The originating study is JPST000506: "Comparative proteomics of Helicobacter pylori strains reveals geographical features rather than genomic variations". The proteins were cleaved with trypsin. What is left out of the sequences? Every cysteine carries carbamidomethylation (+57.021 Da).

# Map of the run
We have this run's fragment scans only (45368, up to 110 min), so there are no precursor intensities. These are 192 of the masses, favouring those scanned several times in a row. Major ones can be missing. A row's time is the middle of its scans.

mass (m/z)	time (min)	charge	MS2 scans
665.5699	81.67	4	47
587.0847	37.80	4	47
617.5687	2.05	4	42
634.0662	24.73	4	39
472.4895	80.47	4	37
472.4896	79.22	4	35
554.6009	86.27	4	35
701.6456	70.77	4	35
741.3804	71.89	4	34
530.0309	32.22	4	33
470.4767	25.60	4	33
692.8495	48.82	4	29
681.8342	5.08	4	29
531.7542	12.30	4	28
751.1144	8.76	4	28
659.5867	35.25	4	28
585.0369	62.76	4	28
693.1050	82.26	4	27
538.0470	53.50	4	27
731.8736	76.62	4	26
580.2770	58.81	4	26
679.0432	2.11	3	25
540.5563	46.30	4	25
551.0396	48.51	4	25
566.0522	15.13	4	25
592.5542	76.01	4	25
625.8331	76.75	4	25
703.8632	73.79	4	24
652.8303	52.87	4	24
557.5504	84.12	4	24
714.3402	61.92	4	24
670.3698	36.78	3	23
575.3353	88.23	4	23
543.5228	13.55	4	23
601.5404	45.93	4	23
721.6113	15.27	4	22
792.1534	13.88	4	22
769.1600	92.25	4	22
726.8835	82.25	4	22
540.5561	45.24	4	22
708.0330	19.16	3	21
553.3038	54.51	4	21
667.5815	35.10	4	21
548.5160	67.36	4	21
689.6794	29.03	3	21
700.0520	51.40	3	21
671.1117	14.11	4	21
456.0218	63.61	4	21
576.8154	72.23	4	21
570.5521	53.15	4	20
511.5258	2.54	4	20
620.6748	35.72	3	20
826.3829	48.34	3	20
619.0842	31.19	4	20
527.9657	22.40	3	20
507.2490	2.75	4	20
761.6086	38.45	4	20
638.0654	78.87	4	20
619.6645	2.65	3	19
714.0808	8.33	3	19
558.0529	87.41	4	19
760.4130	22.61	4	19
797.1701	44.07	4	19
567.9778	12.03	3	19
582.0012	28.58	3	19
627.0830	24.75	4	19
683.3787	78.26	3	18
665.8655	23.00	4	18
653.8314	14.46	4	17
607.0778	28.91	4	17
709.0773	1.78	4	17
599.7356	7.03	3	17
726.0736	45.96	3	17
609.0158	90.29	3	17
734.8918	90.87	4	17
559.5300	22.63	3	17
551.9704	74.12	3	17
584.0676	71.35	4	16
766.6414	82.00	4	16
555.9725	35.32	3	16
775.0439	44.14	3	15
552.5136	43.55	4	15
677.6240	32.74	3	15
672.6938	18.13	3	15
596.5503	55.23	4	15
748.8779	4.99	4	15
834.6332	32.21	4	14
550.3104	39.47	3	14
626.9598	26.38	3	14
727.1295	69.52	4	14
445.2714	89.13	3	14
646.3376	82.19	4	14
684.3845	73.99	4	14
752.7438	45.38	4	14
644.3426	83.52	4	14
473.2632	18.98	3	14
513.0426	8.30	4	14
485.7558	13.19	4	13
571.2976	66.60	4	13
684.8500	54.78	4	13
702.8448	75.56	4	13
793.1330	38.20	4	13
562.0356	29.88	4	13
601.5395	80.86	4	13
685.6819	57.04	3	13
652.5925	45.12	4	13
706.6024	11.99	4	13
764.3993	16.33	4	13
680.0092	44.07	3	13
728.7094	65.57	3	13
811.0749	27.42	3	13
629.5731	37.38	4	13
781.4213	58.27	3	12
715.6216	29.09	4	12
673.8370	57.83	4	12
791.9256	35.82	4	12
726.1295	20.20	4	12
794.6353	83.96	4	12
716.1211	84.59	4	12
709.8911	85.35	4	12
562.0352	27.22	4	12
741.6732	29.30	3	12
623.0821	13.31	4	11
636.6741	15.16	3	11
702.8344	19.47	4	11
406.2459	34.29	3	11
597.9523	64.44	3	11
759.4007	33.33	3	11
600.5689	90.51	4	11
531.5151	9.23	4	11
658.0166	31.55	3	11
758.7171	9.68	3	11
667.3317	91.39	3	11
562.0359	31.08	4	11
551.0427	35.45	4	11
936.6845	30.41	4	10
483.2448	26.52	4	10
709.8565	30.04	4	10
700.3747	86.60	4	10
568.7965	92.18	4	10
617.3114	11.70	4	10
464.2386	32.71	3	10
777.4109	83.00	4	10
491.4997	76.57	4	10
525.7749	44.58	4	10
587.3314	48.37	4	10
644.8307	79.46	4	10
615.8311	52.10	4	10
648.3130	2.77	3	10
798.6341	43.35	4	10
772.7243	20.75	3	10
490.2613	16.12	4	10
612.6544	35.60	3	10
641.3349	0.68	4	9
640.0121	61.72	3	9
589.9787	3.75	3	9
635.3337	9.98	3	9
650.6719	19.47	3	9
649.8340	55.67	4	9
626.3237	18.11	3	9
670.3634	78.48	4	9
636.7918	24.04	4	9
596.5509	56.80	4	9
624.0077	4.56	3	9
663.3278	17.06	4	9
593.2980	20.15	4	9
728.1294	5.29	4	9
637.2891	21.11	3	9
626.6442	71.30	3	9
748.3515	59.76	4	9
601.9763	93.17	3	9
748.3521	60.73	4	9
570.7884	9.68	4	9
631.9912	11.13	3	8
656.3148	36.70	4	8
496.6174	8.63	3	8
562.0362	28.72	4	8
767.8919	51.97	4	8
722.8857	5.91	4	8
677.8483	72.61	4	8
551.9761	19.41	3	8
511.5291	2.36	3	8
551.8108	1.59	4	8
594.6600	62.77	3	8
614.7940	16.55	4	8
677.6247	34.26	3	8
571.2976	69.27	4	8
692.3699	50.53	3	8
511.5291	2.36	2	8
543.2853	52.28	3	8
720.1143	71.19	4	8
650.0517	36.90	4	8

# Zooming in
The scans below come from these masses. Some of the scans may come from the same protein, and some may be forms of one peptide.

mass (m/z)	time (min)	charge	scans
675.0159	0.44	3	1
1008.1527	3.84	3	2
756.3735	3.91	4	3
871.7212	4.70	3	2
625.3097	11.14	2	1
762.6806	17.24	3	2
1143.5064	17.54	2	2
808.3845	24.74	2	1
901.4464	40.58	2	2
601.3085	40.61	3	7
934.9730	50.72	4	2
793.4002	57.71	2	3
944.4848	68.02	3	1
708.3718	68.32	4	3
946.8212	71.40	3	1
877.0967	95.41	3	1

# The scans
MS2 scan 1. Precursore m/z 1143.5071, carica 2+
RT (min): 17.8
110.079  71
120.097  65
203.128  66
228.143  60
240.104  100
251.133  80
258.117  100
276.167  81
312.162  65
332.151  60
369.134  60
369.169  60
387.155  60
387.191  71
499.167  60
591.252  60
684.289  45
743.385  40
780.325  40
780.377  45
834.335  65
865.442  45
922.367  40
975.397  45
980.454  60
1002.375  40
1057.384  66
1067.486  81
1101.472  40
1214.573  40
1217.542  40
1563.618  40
Labelled peaks: 276.167 (y2 +EK), 780.377 (y6), 980.454 (y8 +SL), 1067.486 (y9 +S), 1214.573 (y10 +F), 258.117 (b2 +EQ), 387.155 (b3 +E), 387.191 (y3-NH3), 240.104 (b2-H2O), 369.134 (b3-H2O), 499.167 (b4-NH3)
Candidate: EQEESLENIFSSLNDFQEK, 90%
Protein: TonB C-terminal domain-containing protein (EC574_07625, A0A438ZE24)

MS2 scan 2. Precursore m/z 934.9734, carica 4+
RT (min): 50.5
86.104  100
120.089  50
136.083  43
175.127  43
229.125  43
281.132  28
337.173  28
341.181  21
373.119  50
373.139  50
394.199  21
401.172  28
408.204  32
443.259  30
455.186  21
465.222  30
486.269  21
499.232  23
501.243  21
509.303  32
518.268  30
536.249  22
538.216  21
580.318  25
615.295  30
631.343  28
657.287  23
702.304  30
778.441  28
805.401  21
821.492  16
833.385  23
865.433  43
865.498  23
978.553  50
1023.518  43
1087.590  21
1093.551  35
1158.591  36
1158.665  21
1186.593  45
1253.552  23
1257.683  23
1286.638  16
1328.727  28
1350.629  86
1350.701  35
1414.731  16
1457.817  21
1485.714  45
Labelled peaks: 518.268 (y5), 631.343 (y6 +L), 778.441 (y7 +F), 865.433 (y8 +S), 978.553 (y9 +L), 1093.551 (y10 +D), 1253.552 (y11 +C), 1350.629 (y12 +P), 509.303 (b5), 1023.518 (b10), 1186.593 (b11 +Y), 1485.714 (b14 +VAE), 501.243 (y5-NH3), 1158.591 (a11)
Candidate: APALRPTQTSYVAEIGSGVEVFLPCDLSFLGQASR, 90%
Protein: Uncharacterized protein (B0X56_03325, A0ABD6QXL8)

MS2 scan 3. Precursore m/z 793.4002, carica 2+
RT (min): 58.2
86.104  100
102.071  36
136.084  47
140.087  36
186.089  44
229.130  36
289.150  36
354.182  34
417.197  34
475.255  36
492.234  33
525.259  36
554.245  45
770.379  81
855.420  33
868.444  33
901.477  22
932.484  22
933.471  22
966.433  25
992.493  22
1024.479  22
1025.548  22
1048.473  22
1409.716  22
Labelled peaks: no assignments
Candidate: unidentified

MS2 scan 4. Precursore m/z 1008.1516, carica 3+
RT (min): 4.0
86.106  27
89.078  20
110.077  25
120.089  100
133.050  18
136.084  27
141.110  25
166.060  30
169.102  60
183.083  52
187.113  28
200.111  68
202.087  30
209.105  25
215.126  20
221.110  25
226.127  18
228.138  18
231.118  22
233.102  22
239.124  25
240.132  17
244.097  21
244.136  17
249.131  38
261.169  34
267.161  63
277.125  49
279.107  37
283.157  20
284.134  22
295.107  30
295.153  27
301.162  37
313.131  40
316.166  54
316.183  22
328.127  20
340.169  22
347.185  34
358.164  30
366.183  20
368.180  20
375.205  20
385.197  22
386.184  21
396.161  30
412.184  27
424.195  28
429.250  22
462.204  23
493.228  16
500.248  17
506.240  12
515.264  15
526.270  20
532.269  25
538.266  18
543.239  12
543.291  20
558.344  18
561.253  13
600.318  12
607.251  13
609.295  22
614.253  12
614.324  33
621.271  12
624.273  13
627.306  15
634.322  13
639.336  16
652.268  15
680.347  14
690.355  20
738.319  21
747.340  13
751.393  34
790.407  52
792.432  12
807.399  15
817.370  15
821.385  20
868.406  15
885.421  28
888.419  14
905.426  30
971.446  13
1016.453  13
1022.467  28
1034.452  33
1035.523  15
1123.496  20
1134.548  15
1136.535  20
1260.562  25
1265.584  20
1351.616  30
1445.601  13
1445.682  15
Labelled peaks: 375.205 (y3 +NNK), 609.295 (y5 +FS), 738.319 (y6 +E), 885.421 (y7 +F), 1022.467 (y8 +H), 1123.496 (y9 +T), 1260.562 (y10 +H), 1445.682 (y12 +NA), 200.111 (b2 +AQ), 244.136 (y2-NH3), 358.164 (y3-NH3), 868.406 (y7-NH3), 183.083 (b2-NH3), 905.426 (b8-H2O), 1134.548 (b20-NH3²⁺)
Candidate: AQFFENSVLLPAFINAHTHFEFSNNK, 90%
Protein: Adenosine deaminase (HP_0267, O25046)

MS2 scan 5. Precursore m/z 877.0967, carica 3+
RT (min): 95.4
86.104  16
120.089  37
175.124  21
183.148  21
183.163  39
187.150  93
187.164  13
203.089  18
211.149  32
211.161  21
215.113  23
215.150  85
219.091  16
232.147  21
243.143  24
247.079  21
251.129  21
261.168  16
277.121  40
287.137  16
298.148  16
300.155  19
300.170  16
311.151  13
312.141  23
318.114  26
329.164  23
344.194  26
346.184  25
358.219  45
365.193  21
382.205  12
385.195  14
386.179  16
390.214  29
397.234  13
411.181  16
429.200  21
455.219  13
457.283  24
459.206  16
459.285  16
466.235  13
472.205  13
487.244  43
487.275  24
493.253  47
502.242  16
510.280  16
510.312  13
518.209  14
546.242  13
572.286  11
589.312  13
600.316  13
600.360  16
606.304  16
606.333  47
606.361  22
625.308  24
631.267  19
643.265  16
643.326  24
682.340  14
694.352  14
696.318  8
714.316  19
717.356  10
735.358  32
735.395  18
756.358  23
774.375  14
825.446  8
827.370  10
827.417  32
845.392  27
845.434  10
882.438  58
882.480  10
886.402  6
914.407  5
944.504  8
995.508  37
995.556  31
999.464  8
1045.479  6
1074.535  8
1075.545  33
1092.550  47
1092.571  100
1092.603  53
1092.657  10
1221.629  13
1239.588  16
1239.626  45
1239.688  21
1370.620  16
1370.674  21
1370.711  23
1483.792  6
Labelled peaks: 175.124 (y1 +R), 232.147 (y2 +G), 346.184 (y3 +N), 493.253 (y4 +F), 606.333 (y5 +I), 735.395 (y6 +E), 882.438 (y7 +F), 995.508 (y8 +L), 1092.571 (y9 +P), 1239.626 (y10 +F), 1370.674 (y11 +M), 1483.792 (y12 +L), 344.194 (b3 +TIE), 457.283 (b4 +L), 643.326 (b6 +AD), 774.375 (b7 +M), 845.392 (b8 +A), 944.504 (b9 +V), 215.113 (y2-NH3), 329.164 (y3-NH3), 589.312 (y5-NH3), 717.356 (y6-H2O), 1074.535 (y9-H2O), 1075.545 (y9-NH3), 1221.629 (y10-H2O), 510.280 (b5-H2O), 625.308 (b6-H2O), 756.358 (b7-H2O), 827.417 (b8-H2O), 187.150 (a2), 300.155 (internal LAD), 318.114 (internal ADM), 358.219 (internal FPL), 429.200 (internal ELAD)
Candidate: TIELADMAVDSLMFPLFEIFNGR, 99%
Protein: Pyruvate ferredoxin oxidoreductase (DD776_06115, A0A0L0Q4W7)

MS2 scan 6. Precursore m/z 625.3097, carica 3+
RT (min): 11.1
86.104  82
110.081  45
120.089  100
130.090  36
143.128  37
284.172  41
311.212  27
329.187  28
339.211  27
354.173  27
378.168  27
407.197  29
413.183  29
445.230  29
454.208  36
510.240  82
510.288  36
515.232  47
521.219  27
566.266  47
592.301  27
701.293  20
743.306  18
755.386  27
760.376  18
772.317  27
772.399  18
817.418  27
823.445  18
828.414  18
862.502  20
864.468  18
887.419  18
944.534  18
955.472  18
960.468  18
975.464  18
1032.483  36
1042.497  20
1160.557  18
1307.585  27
Labelled peaks: no assignments
Candidate: not identified

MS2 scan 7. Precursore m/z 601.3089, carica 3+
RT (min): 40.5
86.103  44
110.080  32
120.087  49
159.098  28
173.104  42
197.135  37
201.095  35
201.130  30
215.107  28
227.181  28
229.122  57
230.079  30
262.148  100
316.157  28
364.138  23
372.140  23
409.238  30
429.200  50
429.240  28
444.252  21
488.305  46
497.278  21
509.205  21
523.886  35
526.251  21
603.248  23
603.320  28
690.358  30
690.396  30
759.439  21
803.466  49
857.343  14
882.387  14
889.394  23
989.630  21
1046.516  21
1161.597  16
Labelled peaks: 262.148 (y2 +DK), 488.305 (y4 +LL), 603.320 (y5 +D), 690.358 (y6 +S), 803.466 (y7 +L), 1046.516 (y9 +NE), 1161.597 (y10 +D), 429.200 (b4), 429.240 (internal LSDL)
Candidate: AEIDVLDNELSDLLDK, 99%
Protein: chorismate mutase (HG562_01720, A0AAE7P683)

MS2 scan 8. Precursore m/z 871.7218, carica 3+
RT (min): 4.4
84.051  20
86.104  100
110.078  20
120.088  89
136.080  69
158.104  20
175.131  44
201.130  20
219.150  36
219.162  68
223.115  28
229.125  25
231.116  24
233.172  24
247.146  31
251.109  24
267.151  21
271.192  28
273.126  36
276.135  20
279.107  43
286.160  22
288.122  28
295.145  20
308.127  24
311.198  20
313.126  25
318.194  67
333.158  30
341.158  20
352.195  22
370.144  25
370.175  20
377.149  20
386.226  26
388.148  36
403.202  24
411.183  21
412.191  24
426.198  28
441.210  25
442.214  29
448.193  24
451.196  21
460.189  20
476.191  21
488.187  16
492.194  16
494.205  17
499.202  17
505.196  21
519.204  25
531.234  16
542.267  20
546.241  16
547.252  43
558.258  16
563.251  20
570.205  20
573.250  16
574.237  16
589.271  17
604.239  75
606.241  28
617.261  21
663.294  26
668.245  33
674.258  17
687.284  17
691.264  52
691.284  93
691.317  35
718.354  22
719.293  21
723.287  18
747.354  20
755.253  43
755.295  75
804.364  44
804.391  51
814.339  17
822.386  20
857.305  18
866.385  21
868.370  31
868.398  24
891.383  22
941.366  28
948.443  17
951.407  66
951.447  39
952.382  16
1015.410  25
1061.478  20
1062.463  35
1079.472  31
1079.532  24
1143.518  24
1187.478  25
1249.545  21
Labelled peaks: 451.196 (y3 +M(ox)ER), 668.245 (y5 +GC), 755.295 (y6 +S), 868.370 (y7 +I), 1015.410 (y8 +F), 1143.518 (y9 +Q), 247.146 (b2 +FV), 318.194 (b3 +A), 822.386 (b9), 1187.478 (b12 +SYD), 286.160 (y2-H2O), 691.284 (y6-CH4SO), 499.202 (y8-H2O²⁺), 563.251 (y9-H2O²⁺), 951.447 (y17-H2O²⁺), 229.125 (b2-H2O), 804.364 (b9-H2O), 891.383 (b10-H2O), 219.150 (a2)
Candidate: FVAFGGDGASYDIGLQFISGCM(ox)ER, 90%
Protein: Pyruvate ferredoxin oxidoreductase (DD776_06115, A0A0L0Q4W7)

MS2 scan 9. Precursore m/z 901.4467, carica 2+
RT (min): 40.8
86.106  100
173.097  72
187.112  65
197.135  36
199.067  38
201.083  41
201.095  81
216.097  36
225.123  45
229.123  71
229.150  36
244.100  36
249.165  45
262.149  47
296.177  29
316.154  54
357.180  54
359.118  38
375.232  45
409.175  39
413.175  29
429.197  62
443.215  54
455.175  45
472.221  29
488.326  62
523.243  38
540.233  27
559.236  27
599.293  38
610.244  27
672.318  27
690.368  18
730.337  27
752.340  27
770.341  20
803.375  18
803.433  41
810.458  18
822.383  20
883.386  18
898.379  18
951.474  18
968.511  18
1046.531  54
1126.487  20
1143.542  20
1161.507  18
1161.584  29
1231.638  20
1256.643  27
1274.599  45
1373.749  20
Same neutral mass as scan 7, in a different charge state and at about the same time. Recurring here: scan 7's b4, y2, y6, y9 and y10.
Labelled peaks: 262.149 (y2 +DK), 375.232 (y3 +L), 488.326 (y4 +L), 690.368 (y6 +SD), 803.433 (y7 +L), 1046.531 (y9 +NE), 1161.584 (y10 +D), 1274.599 (y11 +L), 1373.749 (y12 +V), 201.083 (b2 +AE), 429.197 (b4 +ID), 1143.542 (y10-H2O), 1256.643 (y11-H2O), 173.097 (a2), 316.154 (internal LSD), 357.180 (internal NEL), 359.118 (internal DNE), 443.215 (internal DVLD)
Candidate: AEIDVLDNELSDLLDK, 99%
Protein: chorismate mutase (HG562_01720, A0AAE7P683)

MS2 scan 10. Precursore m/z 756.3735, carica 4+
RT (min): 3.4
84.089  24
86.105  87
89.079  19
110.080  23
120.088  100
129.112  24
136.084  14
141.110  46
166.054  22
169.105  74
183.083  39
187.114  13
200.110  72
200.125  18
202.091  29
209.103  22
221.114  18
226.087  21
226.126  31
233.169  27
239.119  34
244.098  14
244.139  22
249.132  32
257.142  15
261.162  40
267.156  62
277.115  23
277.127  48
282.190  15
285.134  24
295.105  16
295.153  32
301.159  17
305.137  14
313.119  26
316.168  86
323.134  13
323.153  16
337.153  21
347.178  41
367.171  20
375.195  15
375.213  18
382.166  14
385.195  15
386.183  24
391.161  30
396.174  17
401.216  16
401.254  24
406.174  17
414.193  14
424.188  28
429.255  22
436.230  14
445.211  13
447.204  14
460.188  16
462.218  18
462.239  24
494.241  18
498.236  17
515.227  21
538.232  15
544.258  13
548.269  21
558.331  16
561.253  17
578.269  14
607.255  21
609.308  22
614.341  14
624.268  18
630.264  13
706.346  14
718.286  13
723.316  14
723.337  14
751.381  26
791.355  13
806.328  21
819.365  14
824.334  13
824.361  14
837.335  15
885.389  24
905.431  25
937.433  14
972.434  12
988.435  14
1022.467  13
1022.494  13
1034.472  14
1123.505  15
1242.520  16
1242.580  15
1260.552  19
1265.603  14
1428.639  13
The same neutral mass as scan 4, in a different charge state. Recurring here: scan 4's b2, y3, y5, y8, y9 and y10.
Labelled peaks: 261.162 (y2 +NK), 375.195 (y3 +N), 462.239 (y4 +S), 609.308 (y5 +F), 885.389 (y7 +FE), 1022.467 (y8 +H), 1123.505 (y9 +T), 1260.552 (y10 +H), 723.337 (y12²⁺ +NA), 937.433 (y16²⁺), 200.110 (b2 +AQ), 347.178 (b3 +F), 494.241 (b4 +F), 824.361 (b7 +ENS), 244.139 (y2-NH3), 445.211 (y4-NH3), 1242.580 (y10-H2O), 1428.639 (y12-NH3), 183.083 (b2-NH3), 806.328 (b7-H2O), 905.431 (b8-H2O), 316.168 (internal PAF), 386.183 (internal THF), 391.161 (internal FEN), 406.174 (internal FFE-H2O), 424.188 (internal FFE), 429.255 (internal LPAF), 436.230 (internal INAH), 447.204 (internal AHTH), 515.227 (internal THFE), 538.232 (internal FFEN), 561.253 (internal HFEF)
Candidate: AQFFENSVLLPAFINAHTHFEFSNNK, 99%
Protein: Adenosine deaminase (HP_0267, O25046)

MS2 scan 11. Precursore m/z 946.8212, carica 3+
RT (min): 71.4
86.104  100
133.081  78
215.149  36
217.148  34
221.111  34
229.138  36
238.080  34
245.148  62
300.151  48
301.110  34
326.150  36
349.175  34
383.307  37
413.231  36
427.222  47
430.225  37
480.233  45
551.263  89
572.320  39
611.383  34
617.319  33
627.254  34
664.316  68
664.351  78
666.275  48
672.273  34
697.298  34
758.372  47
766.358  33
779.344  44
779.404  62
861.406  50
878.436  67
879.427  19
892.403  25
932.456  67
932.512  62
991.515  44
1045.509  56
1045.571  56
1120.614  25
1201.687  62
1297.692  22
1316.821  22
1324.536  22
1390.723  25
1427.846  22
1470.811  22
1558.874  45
Labelled peaks: 326.150 (y6²⁺), 779.404 (y7 +K), 878.436 (y8 +V), 991.515 (y9 +L), 1390.723 (y14), 1201.687 (y24²⁺), 551.263 (b6), 664.351 (b7 +L), 861.406 (y8-NH3), 1045.571 (y10-NH3), 1470.811 (y15-NH3), 300.151 (internal GLE), 879.427 (y8 isotope)
Candidate: AHDLGGLEFLGQLPGTLGALVKMNAGMK, 90%
Protein: a variant or close relative of UDP-N-acetylenolpyruvoylglucosamine reductase (murB, A0ABD7CEN1)

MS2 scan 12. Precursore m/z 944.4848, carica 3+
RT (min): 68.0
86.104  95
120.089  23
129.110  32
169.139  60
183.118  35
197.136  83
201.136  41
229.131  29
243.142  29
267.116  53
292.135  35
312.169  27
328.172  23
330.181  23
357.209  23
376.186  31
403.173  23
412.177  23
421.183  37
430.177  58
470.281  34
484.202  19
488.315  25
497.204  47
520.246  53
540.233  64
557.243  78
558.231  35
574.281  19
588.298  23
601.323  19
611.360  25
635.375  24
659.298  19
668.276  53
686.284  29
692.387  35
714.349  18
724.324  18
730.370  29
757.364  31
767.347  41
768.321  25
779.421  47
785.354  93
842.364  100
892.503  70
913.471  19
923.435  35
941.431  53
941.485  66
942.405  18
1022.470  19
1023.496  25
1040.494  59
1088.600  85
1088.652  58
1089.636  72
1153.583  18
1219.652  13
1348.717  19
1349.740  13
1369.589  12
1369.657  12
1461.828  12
Labelled peaks: 488.315 (y4), 635.375 (y5 +F), 692.387 (y6 +G), 779.421 (y7 +S), 892.503 (y8 +I), 1088.652 (y10 +PV), 1219.652 (y11 +M), 1348.717 (y12 +E), 1461.828 (y13 +L), 267.116 (b2 +EH), 430.177 (b3 +Y), 558.231 (b4 +Q), 686.284 (b5 +Q), 785.354 (b6 +V), 842.364 (b7 +G), 941.431 (b8 +V), 1040.494 (b9 +V), 1153.583 (b10 +I), 1369.657 (b12 +TD), 470.281 (y4-H2O), 601.323 (y11-H2O²⁺), 412.177 (b3-H2O), 540.233 (b4-H2O), 668.276 (b5-H2O), 767.347 (b6-H2O), 768.321 (b6-NH3), 923.435 (b8-H2O), 1022.470 (b9-H2O), 1023.496 (b9-NH3), 757.364 (a6), 328.172 (internal MPV), 357.209 (internal VISG), 376.186 (internal FEV), 557.243 (internal HYQQ), 1349.740 (y12 isotope)
Candidate: EHYQQVGVVITDLEMPVISGFEVLK as its M+1 isotope, 90%
Protein: Chemotaxis protein CheV (HGK51_03020, A0ABD7CBV4)

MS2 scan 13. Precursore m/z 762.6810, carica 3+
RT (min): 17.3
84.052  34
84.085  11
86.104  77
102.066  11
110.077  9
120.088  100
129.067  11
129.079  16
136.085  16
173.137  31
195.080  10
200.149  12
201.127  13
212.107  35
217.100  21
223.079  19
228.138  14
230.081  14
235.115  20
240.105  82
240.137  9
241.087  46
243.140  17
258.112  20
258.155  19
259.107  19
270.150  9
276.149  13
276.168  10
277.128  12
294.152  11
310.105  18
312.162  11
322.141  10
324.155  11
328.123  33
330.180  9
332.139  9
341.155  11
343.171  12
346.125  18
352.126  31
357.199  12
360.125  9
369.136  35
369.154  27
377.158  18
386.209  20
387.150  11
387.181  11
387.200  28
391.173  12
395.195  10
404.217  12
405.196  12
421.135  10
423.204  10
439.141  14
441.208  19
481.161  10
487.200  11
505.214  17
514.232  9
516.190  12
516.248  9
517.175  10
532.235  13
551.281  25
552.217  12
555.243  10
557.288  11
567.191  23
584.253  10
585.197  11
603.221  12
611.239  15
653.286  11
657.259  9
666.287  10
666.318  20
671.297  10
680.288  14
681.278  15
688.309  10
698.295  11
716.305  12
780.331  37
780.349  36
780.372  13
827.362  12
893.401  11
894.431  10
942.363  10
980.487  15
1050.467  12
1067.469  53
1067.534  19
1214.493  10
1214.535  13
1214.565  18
The same neutral mass as scan 1, at another charge and at about the same time. The peaks in common include that scan's b2, b3, y9 and y10.
Labelled peaks: 276.149 (y2 +EK), 404.217 (y3 +Q), 551.281 (y4 +F), 666.318 (y5 +D), 780.349 (y6 +N), 893.401 (y7 +L), 980.487 (y8 +S), 1067.469 (y9 +S), 1214.565 (y10 +F), 258.112 (b2 +EQ), 387.150 (b3 +E), 516.190 (b4 +E), 603.221 (b5 +S), 716.305 (b6 +L), 258.155 (y2-H2O), 386.209 (y3-H2O), 387.181 (y3-NH3), 1050.467 (y9-NH3), 240.105 (b2-H2O), 241.087 (b2-NH3), 369.136 (b3-H2O), 585.197 (b5-H2O), 698.295 (b6-H2O), 827.362 (b7-H2O), 942.363 (b8-NH3), 688.309 (a6), 322.141 (internal FSS), 346.125 (internal EES)
Candidate: EQEESLENIFSSLNDFQEK, 99%
Protein: TonB C-terminal domain-containing protein (EC574_07625, A0A438ZE24)

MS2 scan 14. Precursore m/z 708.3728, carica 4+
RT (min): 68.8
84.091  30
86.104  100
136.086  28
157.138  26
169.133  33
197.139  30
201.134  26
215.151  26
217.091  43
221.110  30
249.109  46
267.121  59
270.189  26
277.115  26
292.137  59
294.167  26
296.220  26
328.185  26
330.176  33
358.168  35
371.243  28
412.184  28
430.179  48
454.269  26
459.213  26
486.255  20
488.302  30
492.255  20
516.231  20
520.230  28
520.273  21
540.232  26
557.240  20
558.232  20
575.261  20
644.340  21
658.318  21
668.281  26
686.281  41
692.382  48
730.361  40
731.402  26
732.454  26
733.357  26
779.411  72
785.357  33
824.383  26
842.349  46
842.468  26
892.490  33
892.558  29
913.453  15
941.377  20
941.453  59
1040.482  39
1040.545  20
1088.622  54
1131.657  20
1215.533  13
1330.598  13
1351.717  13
Labelled peaks: 488.302 (y4), 692.382 (y6 +GF), 779.411 (y7 +S), 892.490 (y8 +I), 1088.622 (y10 +PV), 731.402 (y13²⁺ +LEM), 430.179 (b3 +EHY), 558.232 (b4 +Q), 686.281 (b5 +Q), 785.357 (b6 +V), 842.349 (b7 +G), 941.453 (b8 +V), 1040.545 (b9 +V), 540.232 (b4-H2O), 668.281 (b5-H2O), 824.383 (b7-H2O), 1351.717 (b12-H2O), 733.357 (b13-NH3²⁺), 913.453 (a8), 557.240 (internal HYQQ)
Candidate: EHYQQVGVVITDLEMPVISGFEVLK, 99%
Protein: Chemotaxis protein CheV (HGK51_03020, A0ABD7CBV4)

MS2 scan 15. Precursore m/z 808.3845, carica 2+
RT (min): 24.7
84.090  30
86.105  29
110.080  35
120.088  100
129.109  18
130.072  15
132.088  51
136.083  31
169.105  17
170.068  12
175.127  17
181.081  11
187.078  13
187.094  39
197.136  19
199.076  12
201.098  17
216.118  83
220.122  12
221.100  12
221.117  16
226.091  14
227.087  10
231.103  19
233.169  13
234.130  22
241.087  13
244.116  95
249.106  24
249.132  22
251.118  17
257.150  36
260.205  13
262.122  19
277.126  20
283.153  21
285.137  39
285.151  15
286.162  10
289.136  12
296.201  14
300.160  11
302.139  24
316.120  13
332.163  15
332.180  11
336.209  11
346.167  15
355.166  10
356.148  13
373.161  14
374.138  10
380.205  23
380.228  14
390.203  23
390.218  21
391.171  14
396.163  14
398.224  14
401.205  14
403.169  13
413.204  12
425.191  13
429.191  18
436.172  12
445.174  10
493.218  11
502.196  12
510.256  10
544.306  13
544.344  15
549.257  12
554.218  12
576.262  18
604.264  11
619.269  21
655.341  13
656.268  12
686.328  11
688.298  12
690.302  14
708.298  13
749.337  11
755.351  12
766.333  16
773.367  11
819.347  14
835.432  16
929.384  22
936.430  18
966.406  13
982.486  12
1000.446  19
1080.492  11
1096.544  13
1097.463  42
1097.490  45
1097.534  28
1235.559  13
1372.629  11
Labelled peaks: 260.205 (y2 +LK), 544.306 (y4 +HF), 835.432 (y6 +YQ), 982.486 (y7 +F), 1096.544 (y8 +N), 1372.629 (y10 +FE), 244.116 (b2 +GW), 391.171 (b3 +F), 390.218 (y3-NH3), 655.341 (y5-NH3), 226.091 (b2-H2O), 373.161 (b3-H2O), 502.196 (b4-H2O), 216.118 (a2)
Candidate: GWFENFYQHFLK, 99%
Protein: Adenosine deaminase (HP_0267, O25046)
Looks chimeric with: LKEDAESYLGESVTEAVITVPAYFNDSQR/4 at m/z 808.64, with 390.203 (y3), 619.269 (y5), 686.328 (b6), 766.333 (y6), 773.367 (b7), 1000.446 (y8), 1097.490 (y9), 1235.559 (b11)

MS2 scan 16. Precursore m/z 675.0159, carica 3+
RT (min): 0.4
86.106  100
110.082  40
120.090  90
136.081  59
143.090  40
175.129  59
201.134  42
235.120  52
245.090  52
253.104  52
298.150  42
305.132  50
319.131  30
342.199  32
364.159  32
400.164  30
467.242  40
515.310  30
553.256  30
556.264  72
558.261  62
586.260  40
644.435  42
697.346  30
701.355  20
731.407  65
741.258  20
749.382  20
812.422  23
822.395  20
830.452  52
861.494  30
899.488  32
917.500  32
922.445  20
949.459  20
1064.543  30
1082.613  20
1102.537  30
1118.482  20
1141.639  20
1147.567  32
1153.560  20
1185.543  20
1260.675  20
Labelled peaks: 515.310 (y4), 731.407 (y6 +SE), 830.452 (y7 +V), 917.500 (y8 +S), 1064.543 (y9 +F), 342.199 (b3 +ILD), 586.260 (b5 +ED), 812.422 (b7 +LI), 899.488 (y8-H2O), 1260.675 (y11-CH4SO), 558.261 (a5)
Candidate: ILDEDLIM(ox)FSVSENLIR, 99%
Protein: Competence protein (AA973_05590, A0A024C9F8)

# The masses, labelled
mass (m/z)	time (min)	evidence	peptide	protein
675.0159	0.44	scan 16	ILDEDLIM(ox)FSVSENLIR	Competence protein (A0A024C9F8)
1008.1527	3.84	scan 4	AQFFENSVLLPAFINAHTHFEFSNNK	HP_0267
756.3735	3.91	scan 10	AQFFENSVLLPAFINAHTHFEFSNNK	HP_0267
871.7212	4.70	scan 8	FVAFGGDGASYDIGLQFISGCM(ox)ER	Pyruvate ferredoxin oxidoreductase (A0A0L0Q4W7)
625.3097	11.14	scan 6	no label	-
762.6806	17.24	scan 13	EQEESLENIFSSLNDFQEK	TonB C-terminal domain-containing protein (A0A438ZE24)
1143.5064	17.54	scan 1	EQEESLENIFSSLNDFQEK	TonB C-terminal domain-containing protein (A0A438ZE24)
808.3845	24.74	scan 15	GWFENFYQHFLK	HP_0267
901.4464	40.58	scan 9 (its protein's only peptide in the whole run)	AEIDVLDNELSDLLDK	chorismate mutase (A0AAE7P683) (rests on one peptide)
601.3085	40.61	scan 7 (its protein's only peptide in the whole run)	AEIDVLDNELSDLLDK	chorismate mutase (A0AAE7P683) (rests on one peptide)
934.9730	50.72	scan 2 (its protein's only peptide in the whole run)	APALRPTQTSYVAEIGSGVEVFLPCDLSFLGQASR	Uncharacterized protein (A0ABD6QXL8) (rests on one peptide)
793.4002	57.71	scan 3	no label	-
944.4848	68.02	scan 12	EHYQQVGVVITDLEMPVISGFEVLK as its M+1 isotope	Chemotaxis protein CheV (A0ABD7CBV4)
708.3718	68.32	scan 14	EHYQQVGVVITDLEMPVISGFEVLK	Chemotaxis protein CheV (A0ABD7CBV4)
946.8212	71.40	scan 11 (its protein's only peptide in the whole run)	AHDLGGLEFLGQLPGTLGALVKMNAGMK	a variant or close relative of murB (rests on one peptide)
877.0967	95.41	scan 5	TIELADMAVDSLMFPLFEIFNGR	Pyruvate ferredoxin oxidoreductase (A0A0L0Q4W7)

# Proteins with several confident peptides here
- Scans 4, 10 and 15: 2 peptides of Adenosine deaminase (HP_0267, O25046). These scans cover residues 49-74 and 223-234 of its 409 residues.
- Scans 5 and 8: 2 peptides of Pyruvate ferredoxin oxidoreductase (DD776_06115, A0A0L0Q4W7). These scans cover residues 105-128 and 234-256 of its 314 residues.